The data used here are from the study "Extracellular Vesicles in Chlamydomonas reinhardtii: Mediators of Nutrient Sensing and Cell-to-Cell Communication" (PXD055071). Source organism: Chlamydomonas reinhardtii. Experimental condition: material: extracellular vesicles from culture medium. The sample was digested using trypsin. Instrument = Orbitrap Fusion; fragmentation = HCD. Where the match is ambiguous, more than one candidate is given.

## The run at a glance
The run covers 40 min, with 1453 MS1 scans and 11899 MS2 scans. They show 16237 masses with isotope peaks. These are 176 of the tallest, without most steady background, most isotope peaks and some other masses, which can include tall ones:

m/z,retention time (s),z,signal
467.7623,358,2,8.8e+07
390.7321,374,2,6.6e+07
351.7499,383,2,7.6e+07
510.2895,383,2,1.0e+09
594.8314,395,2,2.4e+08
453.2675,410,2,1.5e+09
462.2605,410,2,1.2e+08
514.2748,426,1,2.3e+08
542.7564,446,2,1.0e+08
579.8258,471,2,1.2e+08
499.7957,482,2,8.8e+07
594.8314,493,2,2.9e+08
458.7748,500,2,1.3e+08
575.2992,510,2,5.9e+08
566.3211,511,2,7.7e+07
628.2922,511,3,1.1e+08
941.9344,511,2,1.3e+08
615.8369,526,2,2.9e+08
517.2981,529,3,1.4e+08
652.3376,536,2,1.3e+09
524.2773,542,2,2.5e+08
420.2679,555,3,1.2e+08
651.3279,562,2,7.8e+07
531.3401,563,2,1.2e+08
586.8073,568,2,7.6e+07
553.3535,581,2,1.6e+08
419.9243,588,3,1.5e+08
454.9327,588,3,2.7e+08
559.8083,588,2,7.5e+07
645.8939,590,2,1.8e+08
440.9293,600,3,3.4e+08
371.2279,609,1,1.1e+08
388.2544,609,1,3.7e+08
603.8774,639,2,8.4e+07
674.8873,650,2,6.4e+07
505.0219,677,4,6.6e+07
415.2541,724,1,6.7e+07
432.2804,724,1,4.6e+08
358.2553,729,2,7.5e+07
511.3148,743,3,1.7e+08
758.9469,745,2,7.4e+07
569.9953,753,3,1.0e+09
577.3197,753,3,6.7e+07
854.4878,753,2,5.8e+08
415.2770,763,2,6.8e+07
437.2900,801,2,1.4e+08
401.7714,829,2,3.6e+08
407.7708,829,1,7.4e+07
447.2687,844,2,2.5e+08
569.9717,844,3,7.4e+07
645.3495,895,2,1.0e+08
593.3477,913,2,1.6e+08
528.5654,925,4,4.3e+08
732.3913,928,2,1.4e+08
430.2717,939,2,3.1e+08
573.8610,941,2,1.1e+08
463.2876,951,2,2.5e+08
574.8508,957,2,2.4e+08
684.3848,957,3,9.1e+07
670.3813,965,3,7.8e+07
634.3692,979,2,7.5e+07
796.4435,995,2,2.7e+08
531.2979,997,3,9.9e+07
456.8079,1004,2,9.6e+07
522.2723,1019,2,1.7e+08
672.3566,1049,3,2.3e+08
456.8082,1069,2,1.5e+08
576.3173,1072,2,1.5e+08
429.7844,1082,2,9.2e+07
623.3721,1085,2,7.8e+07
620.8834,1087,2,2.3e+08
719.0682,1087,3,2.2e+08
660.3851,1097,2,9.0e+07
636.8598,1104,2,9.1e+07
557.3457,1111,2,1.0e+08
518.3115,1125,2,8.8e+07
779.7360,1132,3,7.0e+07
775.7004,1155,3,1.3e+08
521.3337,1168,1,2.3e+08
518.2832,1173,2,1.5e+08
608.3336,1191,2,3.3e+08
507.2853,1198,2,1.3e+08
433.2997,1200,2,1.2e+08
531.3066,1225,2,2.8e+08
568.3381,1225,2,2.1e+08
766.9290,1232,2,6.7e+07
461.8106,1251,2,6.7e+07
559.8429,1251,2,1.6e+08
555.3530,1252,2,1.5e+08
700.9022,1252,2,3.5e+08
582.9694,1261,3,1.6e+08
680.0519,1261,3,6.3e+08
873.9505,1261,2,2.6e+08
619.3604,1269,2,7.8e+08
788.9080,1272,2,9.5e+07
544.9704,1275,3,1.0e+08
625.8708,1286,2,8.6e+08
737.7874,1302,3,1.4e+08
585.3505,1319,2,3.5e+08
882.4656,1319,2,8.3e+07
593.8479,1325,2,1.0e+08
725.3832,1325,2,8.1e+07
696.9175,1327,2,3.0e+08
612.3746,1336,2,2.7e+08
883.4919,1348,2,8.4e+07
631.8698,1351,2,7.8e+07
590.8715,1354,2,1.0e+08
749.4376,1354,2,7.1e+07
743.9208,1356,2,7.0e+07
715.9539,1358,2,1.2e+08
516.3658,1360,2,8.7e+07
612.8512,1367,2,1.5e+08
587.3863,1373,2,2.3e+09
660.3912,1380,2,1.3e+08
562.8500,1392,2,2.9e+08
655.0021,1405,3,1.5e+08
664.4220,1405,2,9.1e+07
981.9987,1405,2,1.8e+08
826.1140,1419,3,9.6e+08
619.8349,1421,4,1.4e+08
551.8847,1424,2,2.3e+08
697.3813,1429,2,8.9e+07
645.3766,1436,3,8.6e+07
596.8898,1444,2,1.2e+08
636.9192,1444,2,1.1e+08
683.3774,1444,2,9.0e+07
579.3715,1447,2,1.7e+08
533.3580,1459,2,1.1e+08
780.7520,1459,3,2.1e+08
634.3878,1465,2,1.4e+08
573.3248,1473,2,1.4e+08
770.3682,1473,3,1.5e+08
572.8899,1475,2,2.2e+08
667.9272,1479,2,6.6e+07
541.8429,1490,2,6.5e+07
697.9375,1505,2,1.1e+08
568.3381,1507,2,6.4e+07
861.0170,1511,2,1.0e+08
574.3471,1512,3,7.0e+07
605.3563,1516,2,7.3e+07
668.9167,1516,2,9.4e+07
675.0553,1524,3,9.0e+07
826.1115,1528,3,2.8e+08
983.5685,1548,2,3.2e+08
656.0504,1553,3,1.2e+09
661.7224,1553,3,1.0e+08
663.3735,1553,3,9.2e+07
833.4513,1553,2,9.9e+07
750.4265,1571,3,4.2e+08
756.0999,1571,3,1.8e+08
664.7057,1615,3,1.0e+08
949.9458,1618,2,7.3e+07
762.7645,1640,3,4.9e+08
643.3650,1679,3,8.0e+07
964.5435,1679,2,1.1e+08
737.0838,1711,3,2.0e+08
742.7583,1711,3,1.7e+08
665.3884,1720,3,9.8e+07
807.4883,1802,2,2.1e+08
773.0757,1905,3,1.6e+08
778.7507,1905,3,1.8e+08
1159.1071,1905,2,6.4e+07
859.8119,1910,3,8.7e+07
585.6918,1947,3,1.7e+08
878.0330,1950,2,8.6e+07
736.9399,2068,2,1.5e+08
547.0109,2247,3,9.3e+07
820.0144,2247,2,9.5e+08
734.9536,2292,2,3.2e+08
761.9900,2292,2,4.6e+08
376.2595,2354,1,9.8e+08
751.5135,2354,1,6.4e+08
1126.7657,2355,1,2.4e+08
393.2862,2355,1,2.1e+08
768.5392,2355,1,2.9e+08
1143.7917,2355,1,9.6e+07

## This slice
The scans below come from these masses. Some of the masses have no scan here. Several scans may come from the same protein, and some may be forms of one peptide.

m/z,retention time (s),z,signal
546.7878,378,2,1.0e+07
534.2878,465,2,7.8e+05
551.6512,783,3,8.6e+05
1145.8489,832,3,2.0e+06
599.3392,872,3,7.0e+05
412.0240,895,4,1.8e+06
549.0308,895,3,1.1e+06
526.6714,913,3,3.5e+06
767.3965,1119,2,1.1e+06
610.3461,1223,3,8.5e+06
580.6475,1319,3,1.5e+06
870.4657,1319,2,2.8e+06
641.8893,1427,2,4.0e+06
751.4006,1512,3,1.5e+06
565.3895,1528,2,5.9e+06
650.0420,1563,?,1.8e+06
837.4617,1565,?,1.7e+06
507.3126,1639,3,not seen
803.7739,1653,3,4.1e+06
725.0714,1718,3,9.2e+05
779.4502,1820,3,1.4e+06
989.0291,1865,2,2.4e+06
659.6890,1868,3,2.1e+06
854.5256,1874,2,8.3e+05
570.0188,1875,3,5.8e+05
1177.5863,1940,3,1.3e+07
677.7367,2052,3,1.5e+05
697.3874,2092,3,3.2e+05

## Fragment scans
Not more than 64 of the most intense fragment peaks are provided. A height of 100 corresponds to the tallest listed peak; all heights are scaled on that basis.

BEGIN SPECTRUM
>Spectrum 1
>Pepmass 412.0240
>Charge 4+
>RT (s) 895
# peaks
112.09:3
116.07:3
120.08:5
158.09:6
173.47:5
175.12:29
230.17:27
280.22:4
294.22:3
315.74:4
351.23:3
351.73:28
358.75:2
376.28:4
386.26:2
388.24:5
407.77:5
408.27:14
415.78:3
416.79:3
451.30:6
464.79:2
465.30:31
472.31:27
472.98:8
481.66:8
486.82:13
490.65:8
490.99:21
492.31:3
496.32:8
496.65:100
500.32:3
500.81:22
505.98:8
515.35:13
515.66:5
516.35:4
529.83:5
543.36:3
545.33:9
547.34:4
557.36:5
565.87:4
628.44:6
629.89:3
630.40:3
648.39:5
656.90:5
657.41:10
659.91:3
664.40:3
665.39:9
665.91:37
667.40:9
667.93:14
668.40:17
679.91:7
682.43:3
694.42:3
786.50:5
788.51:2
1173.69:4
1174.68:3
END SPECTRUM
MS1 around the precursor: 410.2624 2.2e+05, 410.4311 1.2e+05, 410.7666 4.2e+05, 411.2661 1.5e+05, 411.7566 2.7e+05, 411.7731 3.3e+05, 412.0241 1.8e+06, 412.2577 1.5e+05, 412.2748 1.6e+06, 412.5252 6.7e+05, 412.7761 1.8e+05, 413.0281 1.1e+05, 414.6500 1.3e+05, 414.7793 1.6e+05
Identified fragments: y1 +R at 175.12, y4++ +ALK(tmt) at 358.75, y5++ +N at 415.78, y6++ +L at 472.31, y7++ +D at 529.83, b1++ +(tmt)-K(tmt) at 294.22, b2++ +D at 351.73, b3++ +L at 408.27, b4++ +N at 465.30, b5++ +A at 500.81, b6++ +L at 557.36, b7+++ +K(tmt) at 490.99, y1-NH3 at 158.09, y2-NH3 at 515.35, y3-NH3 at 628.44, precursor-NH3++++ at 407.77, imm. R-NH3 at 112.09, intact tag at 230.17
Interpretation: (tmt)-K(tmt)DLNALK(tmt)R (prob. 0.99)

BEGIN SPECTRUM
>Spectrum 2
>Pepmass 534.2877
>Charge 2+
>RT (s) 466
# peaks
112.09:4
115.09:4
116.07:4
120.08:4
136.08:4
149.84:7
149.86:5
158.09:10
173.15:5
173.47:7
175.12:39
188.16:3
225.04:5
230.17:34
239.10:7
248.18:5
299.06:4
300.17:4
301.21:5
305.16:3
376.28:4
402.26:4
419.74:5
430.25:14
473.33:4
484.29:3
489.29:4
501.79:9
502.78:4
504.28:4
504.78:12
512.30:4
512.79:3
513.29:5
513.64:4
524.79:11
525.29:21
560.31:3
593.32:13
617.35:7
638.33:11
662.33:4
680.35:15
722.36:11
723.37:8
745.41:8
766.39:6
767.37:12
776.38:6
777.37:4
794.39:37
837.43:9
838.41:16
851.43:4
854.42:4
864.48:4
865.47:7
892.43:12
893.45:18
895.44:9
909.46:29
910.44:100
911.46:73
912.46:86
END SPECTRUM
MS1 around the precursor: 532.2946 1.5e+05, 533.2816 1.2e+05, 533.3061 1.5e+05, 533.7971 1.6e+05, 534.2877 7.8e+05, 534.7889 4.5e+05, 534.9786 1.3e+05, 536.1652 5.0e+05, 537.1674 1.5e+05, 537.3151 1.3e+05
Identified fragments: y1 +R at 175.12, y5 at 638.33, y6 +E at 767.37, b1 +(tmt)-A at 301.21, b2 +E at 430.25, b3 +Y at 593.32, b4 +S at 680.35, b5 +N at 794.39, b6 +V at 893.45, y1-NH3 at 158.09, b4-H2O at 662.33, b5-H2O at 776.38, b5-NH3 at 777.37, a2 at 402.26, a5 at 766.39, precursor-H2O++ at 525.29, imm. R-NH3 at 112.09, imm. Y at 136.08, intact tag at 230.17
Interpretation: (tmt)-AEYSNVR (prob. 0.99)

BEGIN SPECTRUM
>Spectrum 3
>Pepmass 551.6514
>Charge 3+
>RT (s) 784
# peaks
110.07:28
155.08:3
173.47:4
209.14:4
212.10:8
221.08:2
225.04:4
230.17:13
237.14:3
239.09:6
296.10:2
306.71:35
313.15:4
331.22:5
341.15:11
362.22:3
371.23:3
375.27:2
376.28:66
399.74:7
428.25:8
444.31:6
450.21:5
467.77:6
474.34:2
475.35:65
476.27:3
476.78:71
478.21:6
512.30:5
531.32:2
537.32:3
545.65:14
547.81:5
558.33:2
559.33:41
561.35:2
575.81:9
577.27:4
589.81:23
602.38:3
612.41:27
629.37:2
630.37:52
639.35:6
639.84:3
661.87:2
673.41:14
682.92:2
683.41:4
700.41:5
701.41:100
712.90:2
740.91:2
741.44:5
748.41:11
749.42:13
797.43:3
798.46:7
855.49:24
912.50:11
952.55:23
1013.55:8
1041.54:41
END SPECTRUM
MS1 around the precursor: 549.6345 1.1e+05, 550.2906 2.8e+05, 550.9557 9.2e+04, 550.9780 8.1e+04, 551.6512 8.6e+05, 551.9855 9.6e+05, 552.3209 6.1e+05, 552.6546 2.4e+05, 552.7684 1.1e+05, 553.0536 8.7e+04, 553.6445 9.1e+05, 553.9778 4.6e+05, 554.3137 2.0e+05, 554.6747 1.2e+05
Identified fragments: y1 +K(tmt) at 376.28, y2 +V at 475.35, y3 +H at 612.41, y3++ at 306.71, y4 +E at 741.44, y4++ at 371.23, y5++ +G at 399.74, y6++ +G at 428.25, y7 +P at 952.55, y7++ at 476.78, y8++ +A at 512.30, y9++ +A at 547.81, y11++ +LD at 661.87, b1 +(tmt)-T at 331.22, b2 +L at 444.31, b3 +D at 559.33, b4 +A at 630.37, b5 +A at 701.41, b6 +P at 798.46, b7 +G at 855.49, b8 +G at 912.50, b9 +E at 1041.54, b10++ +H at 589.81, b11++ +V at 639.35, y4-H2O++ at 362.22, y7-H2O++ at 467.77, a4 at 602.38, a5 at 673.41, a9 at 1013.55, precursor-H2O+++ at 545.65, internal PG at 155.08, internal HV-CO at 209.14, internal PGG at 212.10, internal HV at 237.14, internal PGGE at 341.15, internal PGGEH at 478.21, internal PGGEHV at 577.27, imm. H at 110.07, intact tag at 230.17
Interpretation: (tmt)-TLDAAPGGEHVK(tmt) (prob. 0.99)

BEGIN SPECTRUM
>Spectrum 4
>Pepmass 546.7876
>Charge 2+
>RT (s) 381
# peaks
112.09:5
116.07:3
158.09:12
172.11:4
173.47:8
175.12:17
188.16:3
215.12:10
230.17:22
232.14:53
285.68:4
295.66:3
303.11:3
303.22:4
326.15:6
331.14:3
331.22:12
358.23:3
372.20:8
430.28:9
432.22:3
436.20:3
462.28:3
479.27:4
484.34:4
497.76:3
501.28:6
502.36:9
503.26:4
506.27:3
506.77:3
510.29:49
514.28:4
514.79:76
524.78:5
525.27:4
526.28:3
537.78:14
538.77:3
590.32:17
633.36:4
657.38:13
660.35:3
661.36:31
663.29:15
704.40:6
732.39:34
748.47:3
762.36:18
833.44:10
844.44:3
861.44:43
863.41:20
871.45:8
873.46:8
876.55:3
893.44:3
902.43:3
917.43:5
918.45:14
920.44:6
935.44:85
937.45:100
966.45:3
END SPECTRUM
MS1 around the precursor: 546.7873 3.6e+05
Identified fragments: y1 +R at 175.12, y2 +G at 232.14, y4 +AE at 432.22, y5 +A at 503.26, y6 +C(cam) at 663.29, y7 +V at 762.36, b1 +(tmt)-T at 331.22, b3 +VC(cam) at 590.32, b4 +A at 661.36, b5 +A at 732.39, b6 +E at 861.44, b7 +G at 918.45, y1-NH3 at 158.09, y2-NH3 at 215.12, a1 at 303.22, a4 at 633.36, a5 at 704.40, a6 at 833.44, precursor-H2O++ at 537.78, internal C(cam)AA at 303.11, internal VC(cam)A at 331.14, imm. R-NH3 at 112.09, intact tag at 230.17
Interpretation: (tmt)-TVC(cam)AAEGR (prob. 0.99)

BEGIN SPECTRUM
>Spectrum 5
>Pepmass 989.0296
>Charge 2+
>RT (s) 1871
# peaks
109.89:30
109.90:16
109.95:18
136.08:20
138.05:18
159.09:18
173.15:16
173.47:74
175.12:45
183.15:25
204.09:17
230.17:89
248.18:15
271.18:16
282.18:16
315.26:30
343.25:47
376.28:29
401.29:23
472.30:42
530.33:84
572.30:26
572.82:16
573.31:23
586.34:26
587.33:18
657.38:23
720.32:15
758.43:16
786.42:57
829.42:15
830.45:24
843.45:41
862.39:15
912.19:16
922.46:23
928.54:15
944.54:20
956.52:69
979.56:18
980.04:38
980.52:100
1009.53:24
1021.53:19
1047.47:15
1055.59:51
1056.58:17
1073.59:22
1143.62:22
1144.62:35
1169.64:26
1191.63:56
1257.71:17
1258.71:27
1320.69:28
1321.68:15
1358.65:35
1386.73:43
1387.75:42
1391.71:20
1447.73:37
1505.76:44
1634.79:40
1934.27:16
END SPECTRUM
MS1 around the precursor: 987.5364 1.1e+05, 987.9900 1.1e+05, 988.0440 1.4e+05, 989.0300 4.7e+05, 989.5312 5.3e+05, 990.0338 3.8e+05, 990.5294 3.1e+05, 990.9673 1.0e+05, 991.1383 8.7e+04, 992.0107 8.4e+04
Identified fragments: y1 +R at 175.12, y3 +IL at 401.29, y4 +E at 530.33, y7 +NYD at 922.46, y8 +V at 1021.53, y10 +GL at 1191.63, y11 +E at 1320.69, y12 +A at 1391.71, y13 +N at 1505.76, y14 +E at 1634.79, b1 +(tmt)-I at 343.25, b2 +E at 472.30, b3 +N at 586.34, b4 +A at 657.38, b5 +E at 786.42, b6 +G at 843.45, b7 +L at 956.52, b8 +V at 1055.59, b9 +N at 1169.64, b11 +YD at 1447.73, y2-NH3 at 271.18, y10-H2O++ at 587.33, a1 at 315.26, precursor-NH3++ at 980.52, imm. Y at 136.08, intact tag at 230.17
Interpretation: (tmt)-IENAEGLVNYDEILR (prob. 0.99)

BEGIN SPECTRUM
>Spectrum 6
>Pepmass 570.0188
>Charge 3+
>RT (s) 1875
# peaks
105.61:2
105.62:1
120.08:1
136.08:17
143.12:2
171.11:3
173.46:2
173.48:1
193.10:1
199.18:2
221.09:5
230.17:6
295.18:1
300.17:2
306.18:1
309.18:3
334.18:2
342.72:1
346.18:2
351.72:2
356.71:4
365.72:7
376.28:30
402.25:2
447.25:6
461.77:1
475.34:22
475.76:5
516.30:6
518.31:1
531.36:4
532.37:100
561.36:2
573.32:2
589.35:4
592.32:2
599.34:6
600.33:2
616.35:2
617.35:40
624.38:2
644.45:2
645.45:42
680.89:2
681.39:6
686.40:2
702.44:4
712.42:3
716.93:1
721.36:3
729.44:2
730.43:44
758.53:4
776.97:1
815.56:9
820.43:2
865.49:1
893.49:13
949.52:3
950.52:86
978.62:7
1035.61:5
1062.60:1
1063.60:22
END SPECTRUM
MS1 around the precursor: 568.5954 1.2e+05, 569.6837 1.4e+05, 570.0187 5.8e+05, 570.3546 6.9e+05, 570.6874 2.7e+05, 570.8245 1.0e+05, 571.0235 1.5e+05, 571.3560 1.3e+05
Identified fragments: y1 +K(tmt) at 376.28, y2 +V at 475.34, y3 +G at 532.37, y4 +I at 645.45, y5 +I at 758.53, y6 +G at 815.56, y7 +Y at 978.62, b2 +(tmt)-TA at 402.25, b3 +N at 516.30, b4 +T at 617.35, b5 +I at 730.43, b6 +Y at 893.49, b7 +G at 950.52, b8 +I at 1063.60, b4-H2O at 599.34, b5-H2O at 712.42, a4 at 589.35, internal GI-CO at 143.12, internal GI at 171.11, internal YG-CO at 193.10, internal YG at 221.09, internal IYG at 334.18, imm. Y at 136.08, intact tag at 230.17
Interpretation: (tmt)-TANTIYGIIGVK(tmt) (prob. 0.99)
Probable second peptide in the scan: (tmt)-AFLVDK(tmt)DNVVEFVGNR [z=4] - y3 at 346.18, b3 at 561.36, y5 at 592.32, y6 at 721.36, y7 at 820.43

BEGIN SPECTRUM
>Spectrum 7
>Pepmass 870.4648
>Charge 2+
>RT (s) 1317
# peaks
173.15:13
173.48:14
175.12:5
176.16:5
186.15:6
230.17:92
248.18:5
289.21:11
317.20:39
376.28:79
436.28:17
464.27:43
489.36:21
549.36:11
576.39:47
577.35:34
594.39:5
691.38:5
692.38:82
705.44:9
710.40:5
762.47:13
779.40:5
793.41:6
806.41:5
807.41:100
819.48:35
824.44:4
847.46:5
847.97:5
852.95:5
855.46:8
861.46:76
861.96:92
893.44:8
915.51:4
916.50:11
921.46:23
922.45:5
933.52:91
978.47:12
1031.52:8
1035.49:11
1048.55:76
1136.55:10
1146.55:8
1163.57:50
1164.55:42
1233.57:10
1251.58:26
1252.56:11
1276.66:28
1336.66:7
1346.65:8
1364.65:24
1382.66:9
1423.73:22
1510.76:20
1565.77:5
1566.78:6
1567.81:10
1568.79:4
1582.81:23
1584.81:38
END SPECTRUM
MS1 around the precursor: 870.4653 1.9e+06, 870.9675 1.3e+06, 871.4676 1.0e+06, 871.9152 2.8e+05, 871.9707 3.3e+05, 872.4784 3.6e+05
Identified fragments: y1 +K(tmt) at 376.28, y2 +I at 489.36, y3 +S at 576.39, y4 +E at 705.44, y6 +GG at 819.48, y7 +N at 933.52, y8 +D at 1048.55, y9 +D at 1163.57, y10 +L at 1276.66, y11 +F at 1423.73, b1 +(tmt)-S at 317.20, b2 +F at 464.27, b3 +L at 577.35, b4 +D at 692.38, b5 +D at 807.41, b6 +N at 921.46, b7 +G at 978.47, b8 +G at 1035.49, b9 +E at 1164.55, b10 +S at 1251.58, b11 +I at 1364.65, y7-H2O at 915.51, y7-NH3 at 916.50, y8-NH3 at 1031.52, b10-H2O at 1233.57, b11-H2O at 1346.65, a1 at 289.21, a2 at 436.28, a3 at 549.36, a11 at 1336.66, precursor-H2O++ at 861.46, precursor-NH3++ at 861.96, intact tag at 230.17
Interpretation: (tmt)-SFLDDNGGESIK(tmt) (prob. 0.99)

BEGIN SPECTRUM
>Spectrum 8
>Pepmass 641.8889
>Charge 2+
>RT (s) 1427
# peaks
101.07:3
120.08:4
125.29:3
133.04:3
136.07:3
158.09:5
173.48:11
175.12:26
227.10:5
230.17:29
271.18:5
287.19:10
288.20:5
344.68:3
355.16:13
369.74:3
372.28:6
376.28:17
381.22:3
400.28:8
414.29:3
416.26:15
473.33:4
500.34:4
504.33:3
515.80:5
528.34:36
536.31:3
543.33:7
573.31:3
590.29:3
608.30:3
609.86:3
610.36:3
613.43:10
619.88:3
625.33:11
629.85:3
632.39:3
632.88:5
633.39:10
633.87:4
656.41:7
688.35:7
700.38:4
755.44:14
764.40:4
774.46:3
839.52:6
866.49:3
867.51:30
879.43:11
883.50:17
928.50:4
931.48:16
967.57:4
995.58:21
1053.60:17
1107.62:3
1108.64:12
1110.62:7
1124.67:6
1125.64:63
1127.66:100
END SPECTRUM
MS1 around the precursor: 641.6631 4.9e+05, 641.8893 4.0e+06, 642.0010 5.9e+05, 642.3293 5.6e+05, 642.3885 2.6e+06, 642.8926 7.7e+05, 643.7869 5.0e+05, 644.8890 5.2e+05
Identified fragments: y1 +R at 175.12, y2 +L at 288.20, y3 +Q at 416.26, y6 +LPE at 755.44, y7 +Q at 883.50, b1 +(tmt)-G at 287.19, b2 +L at 400.28, b3 +Q at 528.34, b6 +LPE at 867.51, b7 +Q at 995.58, b8 +L at 1108.64, y1-NH3 at 158.09, y2-NH3 at 271.18, y5-NH3 at 625.33, y7-NH3 at 866.49, a2 at 372.28, a3 at 500.34, a6 at 839.52, a7 at 967.57, precursor-H2O++ at 632.88, precursor-NH3++ at 633.39, internal PEQ at 355.16, imm. Q at 101.07, intact tag at 230.17
Interpretation: (tmt)-GLQLPEQLR (prob. 0.98)

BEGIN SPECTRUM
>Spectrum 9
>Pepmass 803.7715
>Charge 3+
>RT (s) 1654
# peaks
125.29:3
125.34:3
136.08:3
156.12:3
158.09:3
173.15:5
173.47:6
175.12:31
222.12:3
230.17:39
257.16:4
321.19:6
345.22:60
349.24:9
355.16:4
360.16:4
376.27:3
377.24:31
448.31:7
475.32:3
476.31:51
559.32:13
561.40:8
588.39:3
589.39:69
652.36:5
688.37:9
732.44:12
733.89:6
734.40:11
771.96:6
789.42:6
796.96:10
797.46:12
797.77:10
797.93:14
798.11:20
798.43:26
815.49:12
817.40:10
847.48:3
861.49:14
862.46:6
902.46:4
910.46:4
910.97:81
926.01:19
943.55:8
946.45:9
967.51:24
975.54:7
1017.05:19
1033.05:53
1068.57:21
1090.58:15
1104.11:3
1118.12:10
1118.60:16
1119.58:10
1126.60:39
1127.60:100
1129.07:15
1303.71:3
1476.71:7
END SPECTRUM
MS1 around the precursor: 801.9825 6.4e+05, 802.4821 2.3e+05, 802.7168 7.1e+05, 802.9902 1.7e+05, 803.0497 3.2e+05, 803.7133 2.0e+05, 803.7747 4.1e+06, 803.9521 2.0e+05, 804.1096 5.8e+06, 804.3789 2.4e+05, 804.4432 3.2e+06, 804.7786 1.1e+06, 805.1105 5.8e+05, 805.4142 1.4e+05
Identified fragments: y1 +R at 175.12, y3 +AV at 345.22, y5 +VD at 559.32, y6 +E at 688.37, y7 +E at 817.40, y8 +E at 946.45, y9 +K(tmt) at 1303.71, y9++ at 652.36, y10++ +Y at 733.89, y11++ +Q at 797.93, y13++ +PE at 910.97, y14++ +I at 967.51, y15++ +V at 1017.05, b1 +(tmt)-F at 377.24, b2 +V at 476.31, b3 +I at 589.39, b5 +PE at 815.49, b6 +Q at 943.55, b8++ +YK(tmt) at 732.44, b9++ +E at 796.96, b10++ +E at 861.49, b11++ +E at 926.01, b12++ +V at 975.54, b13++ +D at 1033.05, b14++ +A at 1068.57, b15++ +V at 1118.12, y1-NH3 at 158.09, y2-NH3 at 257.16, y13-NH3++ at 902.46, a1 at 349.24, a2 at 448.31, a3 at 561.40, precursor-H2O+++ at 797.77, precursor-NH3+++ at 798.11, internal PEQ at 355.16, imm. Y at 136.08, intact tag at 230.17, b9++ isotope at 797.46
Interpretation: (tmt)-FVIPEQYK(tmt)EEEVDAVR (prob. 0.99)

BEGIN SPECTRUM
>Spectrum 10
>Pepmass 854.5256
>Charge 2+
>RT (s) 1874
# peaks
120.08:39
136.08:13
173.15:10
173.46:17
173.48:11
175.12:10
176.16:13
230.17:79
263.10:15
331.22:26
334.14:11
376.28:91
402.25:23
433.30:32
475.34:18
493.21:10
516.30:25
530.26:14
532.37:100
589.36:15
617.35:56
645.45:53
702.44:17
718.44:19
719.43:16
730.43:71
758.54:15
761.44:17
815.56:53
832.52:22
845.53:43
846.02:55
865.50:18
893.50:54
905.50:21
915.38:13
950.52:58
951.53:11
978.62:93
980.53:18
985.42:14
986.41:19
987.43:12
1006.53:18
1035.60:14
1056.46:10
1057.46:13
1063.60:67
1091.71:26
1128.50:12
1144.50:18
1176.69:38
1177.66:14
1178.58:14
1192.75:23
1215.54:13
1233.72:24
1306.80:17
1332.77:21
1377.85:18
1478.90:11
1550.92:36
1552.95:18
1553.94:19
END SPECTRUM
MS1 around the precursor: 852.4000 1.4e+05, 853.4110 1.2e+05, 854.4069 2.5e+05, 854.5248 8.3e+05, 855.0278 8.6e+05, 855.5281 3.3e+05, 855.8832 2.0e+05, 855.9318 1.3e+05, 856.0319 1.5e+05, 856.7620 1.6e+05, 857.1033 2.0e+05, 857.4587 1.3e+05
Same neutral mass as scan 6, in a different charge state and at about the same time. Recurring here: scan 6's b8, y1, y2, y3, y4, y5, y6 and y7.
Identified fragments: y1 +K(tmt) at 376.28, y2 +V at 475.34, y3 +G at 532.37, y4 +I at 645.45, y5 +I at 758.54, y6 +G at 815.56, y7 +Y at 978.62, y8 +I at 1091.71, y9 +T at 1192.75, y10 +N at 1306.80, y11 +A at 1377.85, b1 +(tmt)-T at 331.22, b2 +A at 402.25, b3 +N at 516.30, b4 +T at 617.35, b5 +I at 730.43, b6 +Y at 893.50, b7 +G at 950.52, b8 +I at 1063.60, b9 +I at 1176.69, b10 +G at 1233.72, b11 +V at 1332.77, a4 at 589.36, a5 at 702.44, a6 at 865.50, precursor-H2O++ at 845.53, precursor-NH3++ at 846.02, imm. Y at 136.08, intact tag at 230.17
Interpretation: (tmt)-TANTIYGIIGVK(tmt) (prob. 0.99)

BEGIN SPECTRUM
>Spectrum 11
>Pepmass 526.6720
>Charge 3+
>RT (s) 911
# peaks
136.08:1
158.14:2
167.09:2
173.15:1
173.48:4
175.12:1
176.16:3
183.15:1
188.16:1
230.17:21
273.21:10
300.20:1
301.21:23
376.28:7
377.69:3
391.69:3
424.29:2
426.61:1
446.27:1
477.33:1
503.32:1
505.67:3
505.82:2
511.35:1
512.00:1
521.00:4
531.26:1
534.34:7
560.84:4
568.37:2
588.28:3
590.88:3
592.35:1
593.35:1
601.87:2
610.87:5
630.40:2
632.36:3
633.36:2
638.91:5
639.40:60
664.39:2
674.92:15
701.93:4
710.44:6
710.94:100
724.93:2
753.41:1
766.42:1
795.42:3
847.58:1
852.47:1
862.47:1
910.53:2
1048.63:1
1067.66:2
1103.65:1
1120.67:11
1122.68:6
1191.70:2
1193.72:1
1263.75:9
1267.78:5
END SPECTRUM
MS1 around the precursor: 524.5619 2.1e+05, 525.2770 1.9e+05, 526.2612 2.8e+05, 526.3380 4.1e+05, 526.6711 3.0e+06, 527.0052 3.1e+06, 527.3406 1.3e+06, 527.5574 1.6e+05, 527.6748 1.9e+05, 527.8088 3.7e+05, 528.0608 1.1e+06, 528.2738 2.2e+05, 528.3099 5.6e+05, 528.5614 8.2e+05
Identified fragments: y1 +K(tmt) at 376.28, y3 +NK(tmt) at 847.58, y3++ at 424.29, y4++ +Y at 505.82, y5 +G at 1067.66, y5++ at 534.34, y6++ +L at 590.88, y7++ +P at 639.40, y7+++ at 426.61, b1 +(tmt)-A at 301.21, b3 +PL at 511.35, b4 +G at 568.37, b7++ +YNK(tmt) at 601.87, b7-NH3++ at 593.35, a1 at 273.21, precursor-NH3+++ at 521.00, imm. Y at 136.08, intact tag at 230.17
Interpretation: (tmt)-APLGYNK(tmt)K(tmt) (prob. 0.99)

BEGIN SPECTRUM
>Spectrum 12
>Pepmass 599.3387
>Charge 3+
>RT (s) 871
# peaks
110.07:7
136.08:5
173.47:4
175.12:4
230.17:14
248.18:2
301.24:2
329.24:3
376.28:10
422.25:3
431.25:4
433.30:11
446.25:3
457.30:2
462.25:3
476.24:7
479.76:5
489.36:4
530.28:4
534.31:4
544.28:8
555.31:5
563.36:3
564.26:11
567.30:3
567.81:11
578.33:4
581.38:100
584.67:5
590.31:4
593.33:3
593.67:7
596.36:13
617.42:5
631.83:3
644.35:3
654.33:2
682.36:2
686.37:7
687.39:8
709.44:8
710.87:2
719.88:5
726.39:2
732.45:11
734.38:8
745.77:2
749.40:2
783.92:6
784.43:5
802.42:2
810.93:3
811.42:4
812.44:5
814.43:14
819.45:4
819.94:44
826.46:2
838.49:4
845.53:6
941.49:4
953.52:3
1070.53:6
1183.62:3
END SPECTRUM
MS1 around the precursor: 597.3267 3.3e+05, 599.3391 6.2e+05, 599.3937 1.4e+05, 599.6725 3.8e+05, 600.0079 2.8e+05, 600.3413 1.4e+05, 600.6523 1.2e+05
Identified fragments: y1 +K(tmt) at 376.28, y2 +G at 433.30, y3 +Y at 596.36, y4 +L at 709.44, y5 +E at 838.49, y6 +D at 953.52, y7++ +R at 555.31, y10++ +QTE at 734.38, b1 +(tmt)-V at 329.24, b2 +Q at 457.30, b4 +TE at 687.39, b5++ +R at 422.25, b6++ +D at 479.76, b7++ +E at 544.28, b9++ +LY at 682.36, b10++ +G at 710.87, b5-NH3 at 826.46, b6-NH3 at 941.49, b7-NH3 at 1070.53, b8-NH3 at 1183.62, a1 at 301.24, precursor-H2O+++ at 593.33, precursor-NH3+++ at 593.67, imm. Y at 136.08, intact tag at 230.17
Interpretation: (tmt)-VQTERDELYGK(tmt) (prob. 0.99)

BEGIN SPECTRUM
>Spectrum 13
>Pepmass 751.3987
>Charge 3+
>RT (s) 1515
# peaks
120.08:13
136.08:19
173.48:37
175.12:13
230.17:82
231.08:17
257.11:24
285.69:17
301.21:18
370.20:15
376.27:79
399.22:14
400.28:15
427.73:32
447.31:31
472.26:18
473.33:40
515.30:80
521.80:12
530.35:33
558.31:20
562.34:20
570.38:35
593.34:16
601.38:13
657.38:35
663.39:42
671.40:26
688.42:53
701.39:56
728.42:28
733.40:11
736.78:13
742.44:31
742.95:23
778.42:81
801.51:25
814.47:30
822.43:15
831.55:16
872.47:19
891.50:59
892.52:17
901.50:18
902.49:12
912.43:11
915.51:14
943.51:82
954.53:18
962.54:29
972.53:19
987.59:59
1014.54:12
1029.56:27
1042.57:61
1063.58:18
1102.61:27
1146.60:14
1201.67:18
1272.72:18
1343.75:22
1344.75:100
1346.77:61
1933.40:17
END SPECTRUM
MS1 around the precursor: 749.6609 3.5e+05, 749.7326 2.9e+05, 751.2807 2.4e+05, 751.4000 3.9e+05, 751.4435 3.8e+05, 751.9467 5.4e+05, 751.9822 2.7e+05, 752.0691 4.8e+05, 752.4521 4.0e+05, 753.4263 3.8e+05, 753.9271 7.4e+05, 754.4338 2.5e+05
Identified fragments: y1 +K(tmt) at 376.27, y2 +A at 447.31, y3 +D at 562.34, y4 +T at 663.39, y5 +D at 778.42, y6 +I at 891.50, y7 +A at 962.54, y8 +T at 1063.58, b4 at 558.31, b5 +V at 657.38, b6 +A at 728.42, b8 +SG at 872.47, b9 +A at 943.51, b10 +V at 1042.57, a9 at 915.51, intact tag at 230.17
Interpretation: (tmt)-GAEAVASGAVM(ox)TAIDTDAK(tmt) (prob. 0.99)
Probable second peptide in the scan: (tmt)-AVDWISAGPK(tmt) [z=2] - b2 at 400.28, y2 at 473.33, b3 at 515.30, y3 at 530.35, y5 at 688.42, b4 at 701.39, y6 at 801.51, b5 at 814.47, b6 at 901.50, y7 at 987.59, b8 at 1029.56, y8 at 1102.61, y9 at 1201.67

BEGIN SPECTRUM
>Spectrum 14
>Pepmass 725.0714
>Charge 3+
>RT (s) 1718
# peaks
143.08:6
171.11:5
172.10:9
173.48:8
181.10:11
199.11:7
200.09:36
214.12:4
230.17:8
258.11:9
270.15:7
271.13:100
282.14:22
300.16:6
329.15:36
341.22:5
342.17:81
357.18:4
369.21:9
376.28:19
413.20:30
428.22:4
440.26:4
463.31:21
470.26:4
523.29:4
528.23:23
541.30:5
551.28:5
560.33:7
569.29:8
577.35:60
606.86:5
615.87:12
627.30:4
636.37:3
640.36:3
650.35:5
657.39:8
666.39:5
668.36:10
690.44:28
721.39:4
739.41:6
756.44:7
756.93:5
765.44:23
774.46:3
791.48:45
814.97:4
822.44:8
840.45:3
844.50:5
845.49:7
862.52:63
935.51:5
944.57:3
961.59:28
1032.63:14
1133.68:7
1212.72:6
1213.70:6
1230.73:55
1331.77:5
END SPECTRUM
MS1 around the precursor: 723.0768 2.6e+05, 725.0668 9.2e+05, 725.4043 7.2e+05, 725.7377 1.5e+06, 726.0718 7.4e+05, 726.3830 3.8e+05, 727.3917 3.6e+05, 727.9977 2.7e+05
Identified fragments: no assignments
Interpretation: no confident match

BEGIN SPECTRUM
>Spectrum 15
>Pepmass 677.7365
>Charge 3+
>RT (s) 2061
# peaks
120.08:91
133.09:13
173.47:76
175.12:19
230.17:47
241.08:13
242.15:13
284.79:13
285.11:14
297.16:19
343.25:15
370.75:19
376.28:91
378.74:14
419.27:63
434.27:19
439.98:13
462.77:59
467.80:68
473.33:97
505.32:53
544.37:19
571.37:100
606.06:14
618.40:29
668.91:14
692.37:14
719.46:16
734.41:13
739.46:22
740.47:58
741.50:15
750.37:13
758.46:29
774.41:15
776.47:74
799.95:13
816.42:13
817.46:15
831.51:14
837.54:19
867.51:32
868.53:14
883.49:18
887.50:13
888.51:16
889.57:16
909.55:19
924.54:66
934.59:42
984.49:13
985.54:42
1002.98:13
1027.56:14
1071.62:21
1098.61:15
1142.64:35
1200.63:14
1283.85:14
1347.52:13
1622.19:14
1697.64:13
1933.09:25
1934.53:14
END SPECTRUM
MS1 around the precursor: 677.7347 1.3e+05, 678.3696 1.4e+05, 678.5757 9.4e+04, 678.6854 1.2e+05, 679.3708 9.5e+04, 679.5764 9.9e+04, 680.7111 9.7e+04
Identified fragments: y1 +K(tmt) at 376.28, y2 +E at 505.32, y3 +L at 618.40, y4 +T at 719.46, y5 +G at 776.47, y6 +L at 889.57, b3 +(tmt)-DLL at 571.37, b5 +PA at 739.46, b6 +Q at 867.51, b7 +G at 924.54, b8 +F at 1071.62, b9 +A at 1142.64, y5-H2O at 758.46, internal ALG at 242.15, internal PAQ at 297.16, imm. F at 120.08, intact tag at 230.17
Interpretation: (tmt)-DLLPAQGFALGTLEK(tmt) (prob. 0.99)

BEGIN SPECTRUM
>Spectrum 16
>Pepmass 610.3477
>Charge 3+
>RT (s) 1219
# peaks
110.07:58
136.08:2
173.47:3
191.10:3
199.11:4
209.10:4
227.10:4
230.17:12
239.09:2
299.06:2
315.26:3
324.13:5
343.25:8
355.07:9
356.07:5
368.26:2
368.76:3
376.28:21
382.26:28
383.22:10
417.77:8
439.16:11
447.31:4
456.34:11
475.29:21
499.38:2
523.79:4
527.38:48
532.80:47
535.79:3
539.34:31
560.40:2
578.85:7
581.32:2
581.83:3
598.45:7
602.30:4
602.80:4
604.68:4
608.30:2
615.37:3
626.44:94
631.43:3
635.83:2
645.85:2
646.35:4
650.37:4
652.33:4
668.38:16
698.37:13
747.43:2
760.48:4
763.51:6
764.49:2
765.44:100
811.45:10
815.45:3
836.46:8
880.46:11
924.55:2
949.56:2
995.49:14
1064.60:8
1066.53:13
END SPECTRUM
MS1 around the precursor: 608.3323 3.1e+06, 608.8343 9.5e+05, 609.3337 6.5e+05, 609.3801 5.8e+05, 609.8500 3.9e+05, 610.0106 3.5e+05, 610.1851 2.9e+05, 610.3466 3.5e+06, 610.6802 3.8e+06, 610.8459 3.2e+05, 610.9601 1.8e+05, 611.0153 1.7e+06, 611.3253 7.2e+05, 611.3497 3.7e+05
Identified fragments: y1 +K(tmt) at 376.28, y2 +Y at 539.34, y3 +E at 668.38, y4 +P at 765.44, y5 +D at 880.46, y6 +D at 995.49, y7 +A at 1066.53, y8++ +H at 602.30, b1 +(tmt)-L at 343.25, b2 +I at 456.34, b3 +A at 527.38, b4 +V at 626.44, b5 +H at 763.51, b5++ at 382.26, b6++ +A at 417.77, b7 +D at 949.56, b7++ at 475.29, b8 +D at 1064.60, b8++ at 532.80, b9++ +P at 581.32, b10++ +E at 645.85, y3-H2O at 650.37, y4-H2O at 747.43, b8-H2O++ at 523.79, a1 at 315.26, a3 at 499.38, a4 at 598.45, internal PE-CO at 199.11, internal HA at 209.10, internal PE at 227.10, internal HAD at 324.13, internal HADD at 439.16, imm. H at 110.07, imm. Y at 136.08, intact tag at 230.17, b9++ isotope at 581.83, y8++ isotope at 602.80
Interpretation: (tmt)-LIAVHADDPEYK(tmt) (prob. 0.99)

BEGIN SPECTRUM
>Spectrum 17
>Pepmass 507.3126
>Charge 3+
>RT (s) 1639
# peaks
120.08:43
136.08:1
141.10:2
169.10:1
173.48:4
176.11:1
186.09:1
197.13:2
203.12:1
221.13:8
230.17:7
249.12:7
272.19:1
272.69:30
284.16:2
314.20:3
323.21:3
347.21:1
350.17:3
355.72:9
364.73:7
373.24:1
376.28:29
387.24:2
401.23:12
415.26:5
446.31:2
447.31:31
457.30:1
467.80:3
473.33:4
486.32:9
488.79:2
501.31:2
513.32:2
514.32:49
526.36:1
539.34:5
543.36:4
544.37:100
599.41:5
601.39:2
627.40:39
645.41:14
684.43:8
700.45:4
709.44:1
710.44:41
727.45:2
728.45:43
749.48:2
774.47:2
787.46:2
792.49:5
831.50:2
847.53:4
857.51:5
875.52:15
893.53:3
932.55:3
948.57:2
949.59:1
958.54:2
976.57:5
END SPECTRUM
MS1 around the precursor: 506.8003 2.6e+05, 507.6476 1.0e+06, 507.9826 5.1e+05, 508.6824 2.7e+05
Identified fragments: no assignments
Interpretation: no reliable match

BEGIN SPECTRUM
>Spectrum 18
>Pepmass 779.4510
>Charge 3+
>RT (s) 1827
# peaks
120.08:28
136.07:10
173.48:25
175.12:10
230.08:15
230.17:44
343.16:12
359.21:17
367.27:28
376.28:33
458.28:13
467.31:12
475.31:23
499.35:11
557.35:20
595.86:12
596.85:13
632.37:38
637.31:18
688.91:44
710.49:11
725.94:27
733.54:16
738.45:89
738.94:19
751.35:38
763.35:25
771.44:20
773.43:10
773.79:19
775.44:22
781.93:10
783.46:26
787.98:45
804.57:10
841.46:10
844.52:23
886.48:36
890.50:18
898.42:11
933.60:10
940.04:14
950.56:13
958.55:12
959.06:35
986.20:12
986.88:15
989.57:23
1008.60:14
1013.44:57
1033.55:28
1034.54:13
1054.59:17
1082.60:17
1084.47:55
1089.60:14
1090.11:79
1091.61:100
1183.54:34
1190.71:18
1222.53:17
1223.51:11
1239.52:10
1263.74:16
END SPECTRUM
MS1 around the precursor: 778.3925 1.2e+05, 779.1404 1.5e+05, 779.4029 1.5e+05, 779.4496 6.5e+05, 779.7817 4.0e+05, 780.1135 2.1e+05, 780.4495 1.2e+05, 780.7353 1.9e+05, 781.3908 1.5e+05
Identified fragments: y1 +K(tmt) at 376.28, y2 +K(tmt) at 733.54, y2++ at 367.27, y3 +A at 804.57, y4 +E at 933.60, y4++ at 467.31, y7 +GAE at 1190.71, y7++ at 595.86, y9++ +FL at 725.94, y10++ +D at 783.46, y12++ +VD at 890.50, y13++ +V at 940.04, y14++ +V at 989.57, b1 +(tmt)-E at 359.21, b2 +V at 458.28, b3 +V at 557.35, b5 +VD at 771.44, b6 +D at 886.48, b7 +F at 1033.55, precursor-H2O+++ at 773.43, precursor-NH3+++ at 773.79, imm. F at 120.08, intact tag at 230.17
Interpretation: (tmt)-EVVVDDFLGAEEAK(tmt)K(tmt) (prob. 0.99)

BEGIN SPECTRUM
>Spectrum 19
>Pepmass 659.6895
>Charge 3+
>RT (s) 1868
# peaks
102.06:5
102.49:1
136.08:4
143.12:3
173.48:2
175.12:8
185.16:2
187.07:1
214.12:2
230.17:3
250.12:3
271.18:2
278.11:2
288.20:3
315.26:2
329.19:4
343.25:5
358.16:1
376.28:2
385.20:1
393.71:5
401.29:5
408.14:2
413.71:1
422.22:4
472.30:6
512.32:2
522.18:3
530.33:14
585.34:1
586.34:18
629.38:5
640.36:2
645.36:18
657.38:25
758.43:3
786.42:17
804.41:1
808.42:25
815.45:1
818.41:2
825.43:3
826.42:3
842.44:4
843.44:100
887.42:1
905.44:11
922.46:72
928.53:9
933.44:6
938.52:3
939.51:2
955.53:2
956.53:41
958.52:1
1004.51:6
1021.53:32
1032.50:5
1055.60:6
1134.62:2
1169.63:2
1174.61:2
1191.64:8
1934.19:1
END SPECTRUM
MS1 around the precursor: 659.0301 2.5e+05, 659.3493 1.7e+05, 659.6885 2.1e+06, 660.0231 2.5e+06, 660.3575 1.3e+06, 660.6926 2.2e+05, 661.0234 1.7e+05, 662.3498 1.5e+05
Same neutral mass as scan 5, in a different charge state and at about the same time. The peaks in common include that scan's b7, b8, y1, y3, y4, y7, y8 and y10.
Identified fragments: y1 +R at 175.12, y2 +L at 288.20, y3 +I at 401.29, y4 +E at 530.33, y5 +D at 645.36, y6 +Y at 808.42, y7 +N at 922.46, y8 +V at 1021.53, y9 +L at 1134.62, y10 +G at 1191.64, b1 +(tmt)-I at 343.25, b2 +E at 472.30, b3 +N at 586.34, b4 +A at 657.38, b5 +E at 786.42, b6 +G at 843.44, b7 +L at 956.53, b8 +V at 1055.60, y2-NH3 at 271.18, y4-H2O at 512.32, y7-NH3 at 905.44, y8-NH3 at 1004.51, y10-NH3 at 1174.61, b4-NH3 at 640.36, b6-H2O at 825.43, b6-NH3 at 826.42, b7-H2O at 938.52, b7-NH3 at 939.51, a1 at 315.26, a4 at 629.38, a5 at 758.43, a6 at 815.45, a7 at 928.53, internal EG at 187.07, internal VN at 214.12, internal NY-CO at 250.12, internal NY at 278.11, internal DEI at 358.16, internal YDE at 408.14, internal NYDE at 522.18, imm. E at 102.06, imm. Y at 136.08, intact tag at 230.17
Interpretation: (tmt)-IENAEGLVNYDEILR (prob. 0.99)

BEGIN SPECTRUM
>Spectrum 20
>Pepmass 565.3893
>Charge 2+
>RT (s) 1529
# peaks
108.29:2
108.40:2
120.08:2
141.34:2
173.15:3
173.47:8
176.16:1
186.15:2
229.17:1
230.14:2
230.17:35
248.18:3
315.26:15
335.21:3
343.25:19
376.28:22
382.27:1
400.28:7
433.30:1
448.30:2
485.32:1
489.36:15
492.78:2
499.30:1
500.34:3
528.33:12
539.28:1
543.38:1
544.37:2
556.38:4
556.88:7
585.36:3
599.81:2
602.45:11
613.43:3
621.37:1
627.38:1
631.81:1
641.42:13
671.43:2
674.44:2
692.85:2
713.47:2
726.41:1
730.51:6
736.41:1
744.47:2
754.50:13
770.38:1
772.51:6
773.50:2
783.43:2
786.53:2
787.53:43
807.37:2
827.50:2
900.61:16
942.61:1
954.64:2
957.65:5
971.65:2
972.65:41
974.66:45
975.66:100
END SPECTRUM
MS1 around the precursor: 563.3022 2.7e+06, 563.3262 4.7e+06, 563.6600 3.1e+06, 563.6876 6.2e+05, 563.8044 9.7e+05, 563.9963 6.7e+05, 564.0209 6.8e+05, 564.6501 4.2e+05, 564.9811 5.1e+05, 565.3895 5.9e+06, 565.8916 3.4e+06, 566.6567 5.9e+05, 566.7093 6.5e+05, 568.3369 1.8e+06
Identified fragments: y1 +K(tmt) at 376.28, y2 +L at 489.36, y3 +I at 602.45, y5 +GA at 730.51, y6 +G at 787.53, b1 +(tmt)-I at 343.25, b2 +G at 400.28, b4 +GA at 528.33, b5 +I at 641.42, b6 +L at 754.50, y5-NH3 at 713.47, b2-H2O at 382.27, a1 at 315.26, a4 at 500.34, precursor-H2O++ at 556.38, precursor-NH3++ at 556.88, intact tag at 230.17
Interpretation: (tmt)-IGGAILK(tmt) (prob. 0.80) / (tmt)-LGGALLK(tmt) (prob. 0.05)

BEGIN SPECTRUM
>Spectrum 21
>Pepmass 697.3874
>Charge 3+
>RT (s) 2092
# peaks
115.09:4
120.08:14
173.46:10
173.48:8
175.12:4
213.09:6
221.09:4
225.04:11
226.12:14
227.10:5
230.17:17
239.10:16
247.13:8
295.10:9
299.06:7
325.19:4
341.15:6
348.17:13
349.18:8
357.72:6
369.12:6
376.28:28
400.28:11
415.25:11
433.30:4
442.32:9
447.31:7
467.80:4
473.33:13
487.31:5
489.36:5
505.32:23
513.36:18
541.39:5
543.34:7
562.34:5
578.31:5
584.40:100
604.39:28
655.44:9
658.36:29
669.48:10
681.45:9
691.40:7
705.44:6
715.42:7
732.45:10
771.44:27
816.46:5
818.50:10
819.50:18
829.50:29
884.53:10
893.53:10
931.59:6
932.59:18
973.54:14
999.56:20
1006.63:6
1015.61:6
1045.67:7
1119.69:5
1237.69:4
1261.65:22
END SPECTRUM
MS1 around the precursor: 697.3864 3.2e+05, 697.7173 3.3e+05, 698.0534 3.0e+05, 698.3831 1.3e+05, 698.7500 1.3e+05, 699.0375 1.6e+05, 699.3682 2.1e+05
Identified fragments: y1 +K(tmt) at 376.28, y2 +E at 505.32, y3 +V at 604.39, y4 +Q at 732.45, y5 +P at 829.50, y5++ at 415.25, b3 +(tmt)-EAL at 543.34, b4 +D at 658.36, b5 +L at 771.44, b6 +L at 884.53, b7 +D at 999.56, b9 +FD at 1261.65, y2-H2O at 487.31, y4-NH3 at 715.42, y4-H2O++ at 357.72, internal PQV at 325.19, internal DPQ at 341.15, imm. F at 120.08, intact tag at 230.17
Interpretation: (tmt)-EALDLLDFDPQVEK(tmt) (prob. 0.99)

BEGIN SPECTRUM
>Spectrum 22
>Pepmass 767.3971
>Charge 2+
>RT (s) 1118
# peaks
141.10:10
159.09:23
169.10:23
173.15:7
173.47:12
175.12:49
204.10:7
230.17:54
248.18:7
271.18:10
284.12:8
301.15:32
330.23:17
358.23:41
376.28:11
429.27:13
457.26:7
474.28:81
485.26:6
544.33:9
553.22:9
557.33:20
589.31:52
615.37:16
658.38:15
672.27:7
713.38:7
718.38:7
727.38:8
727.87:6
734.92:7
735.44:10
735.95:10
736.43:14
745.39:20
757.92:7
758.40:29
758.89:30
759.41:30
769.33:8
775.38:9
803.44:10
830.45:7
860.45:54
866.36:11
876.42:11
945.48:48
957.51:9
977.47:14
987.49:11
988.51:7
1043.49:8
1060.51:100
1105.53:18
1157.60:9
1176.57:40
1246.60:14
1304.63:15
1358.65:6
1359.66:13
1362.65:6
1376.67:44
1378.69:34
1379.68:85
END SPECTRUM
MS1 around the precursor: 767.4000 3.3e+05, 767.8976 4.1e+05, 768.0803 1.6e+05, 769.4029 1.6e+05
Identified fragments: y1 +R at 175.12, y3 +WL at 474.28, y4 +D at 589.31, y6 +AD at 775.38, y7 +T at 876.42, y8 +T at 977.47, y9 +Q at 1105.53, y10 +A at 1176.57, b1 +(tmt)-Q at 358.23, b2 +A at 429.27, b3 +Q at 557.33, b4 +T at 658.38, b5 +T at 759.41, b6 +A at 830.45, b7 +D at 945.48, b8 +D at 1060.51, b9 +W at 1246.60, b10 +L at 1359.66, y2-NH3 at 271.18, y3-NH3 at 457.26, b8-NH3 at 1043.49, a1 at 330.23, precursor-H2O++ at 758.40, precursor-NH3++ at 758.89, internal AQT at 301.15, imm. W at 159.09, intact tag at 230.17
Interpretation: (tmt)-QAQTTADDWLR (prob. 0.99)

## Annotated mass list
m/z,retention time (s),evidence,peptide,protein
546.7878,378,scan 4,(tmt)-TVC(cam)AAEGR,Pyruvate kinase (A0A2K3DST4)
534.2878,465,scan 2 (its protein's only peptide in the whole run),(tmt)-AEYSNVR,Uncharacterized protein (A0A2K3DFU9) (rests on one peptide)
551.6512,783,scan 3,(tmt)-TLDAAPGGEHVK(tmt),Pyruvate kinase (A0A2K3DST4)
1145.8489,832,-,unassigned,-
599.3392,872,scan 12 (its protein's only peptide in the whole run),(tmt)-VQTERDELYGK(tmt),DRC4 (rests on one peptide)
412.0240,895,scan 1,(tmt)-K(tmt)DLNALK(tmt)R,rps3
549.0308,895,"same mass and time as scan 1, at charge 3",(tmt)-K(tmt)DLNALK(tmt)R,rps3
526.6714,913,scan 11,(tmt)-APLGYNK(tmt)K(tmt),rps3
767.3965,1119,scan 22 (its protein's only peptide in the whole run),(tmt)-QAQTTADDWLR,Chloroplast vesicle-inducing protein in plastids 1 (Q66YD0) (rests on one peptide)
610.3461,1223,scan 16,(tmt)-LIAVHADDPEYK(tmt),ppa2
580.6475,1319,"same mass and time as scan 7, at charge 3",(tmt)-SFLDDNGGESIK(tmt),Pyruvate kinase (A0A2K3DST4)
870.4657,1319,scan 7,(tmt)-SFLDDNGGESIK(tmt),Pyruvate kinase (A0A2K3DST4)
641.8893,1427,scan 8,(tmt)-GLQLPEQLR,D1BLIC
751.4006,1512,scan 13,(tmt)-GAEAVASGAVM(ox)TAIDTDAK(tmt),Pyruvate kinase (A0A2K3DST4)
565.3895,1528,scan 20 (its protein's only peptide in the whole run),(tmt)-IGGAILK(tmt) (I or L uncertain),isoleucine--tRNA ligase (A0A2K3CW82) (rests on one peptide)
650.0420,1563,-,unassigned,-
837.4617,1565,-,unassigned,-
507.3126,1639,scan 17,unassigned,-
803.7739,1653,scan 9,(tmt)-FVIPEQYK(tmt)EEEVDAVR,D1BLIC
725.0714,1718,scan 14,unassigned,-
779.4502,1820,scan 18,(tmt)-EVVVDDFLGAEEAK(tmt)K(tmt),ppa2
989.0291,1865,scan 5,(tmt)-IENAEGLVNYDEILR,Pyruvate kinase (A0A2K3DST4)
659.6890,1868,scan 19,(tmt)-IENAEGLVNYDEILR,Pyruvate kinase (A0A2K3DST4)
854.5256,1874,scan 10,(tmt)-TANTIYGIIGVK(tmt),rps3
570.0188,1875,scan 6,(tmt)-TANTIYGIIGVK(tmt),rps3
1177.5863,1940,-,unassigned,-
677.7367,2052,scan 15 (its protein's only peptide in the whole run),(tmt)-DLLPAQGFALGTLEK(tmt),WW domain-containing protein (A0A2K3E5C9) (rests on one peptide)
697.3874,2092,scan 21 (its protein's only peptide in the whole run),(tmt)-EALDLLDFDPQVEK(tmt),gdh (rests on one peptide)

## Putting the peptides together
- Scans 1, 6, 10 and 11: 3 peptides of Small ribosomal subunit protein uS3c (rps3, Q08365). These scans cover residues 321-328, 510-517 and 691-702 of its 712 residues.
- Scans 3, 4, 5, 7, 13 and 19: 5 peptides of Pyruvate kinase (CHLRE_05g234700v5, A0A2K3DST4). These scans cover residues 374-385, 960-974, 1097-1115, 1860-1867 and 2029-2040 of its 2306 residues.
- Scans 8 and 9: 2 peptides of Cytoplasmic dynein 2 light intermediate chain 1 (D1BLIC, Q7XA07). These scans cover residues 165-173 and 342-357 of its 427 residues.
- Scans 16 and 18: 2 peptides of Soluble inorganic pyrophosphatase 2 (ppa2, Q949J1). These scans cover residues 114-125 and 155-169 of its 192 residues.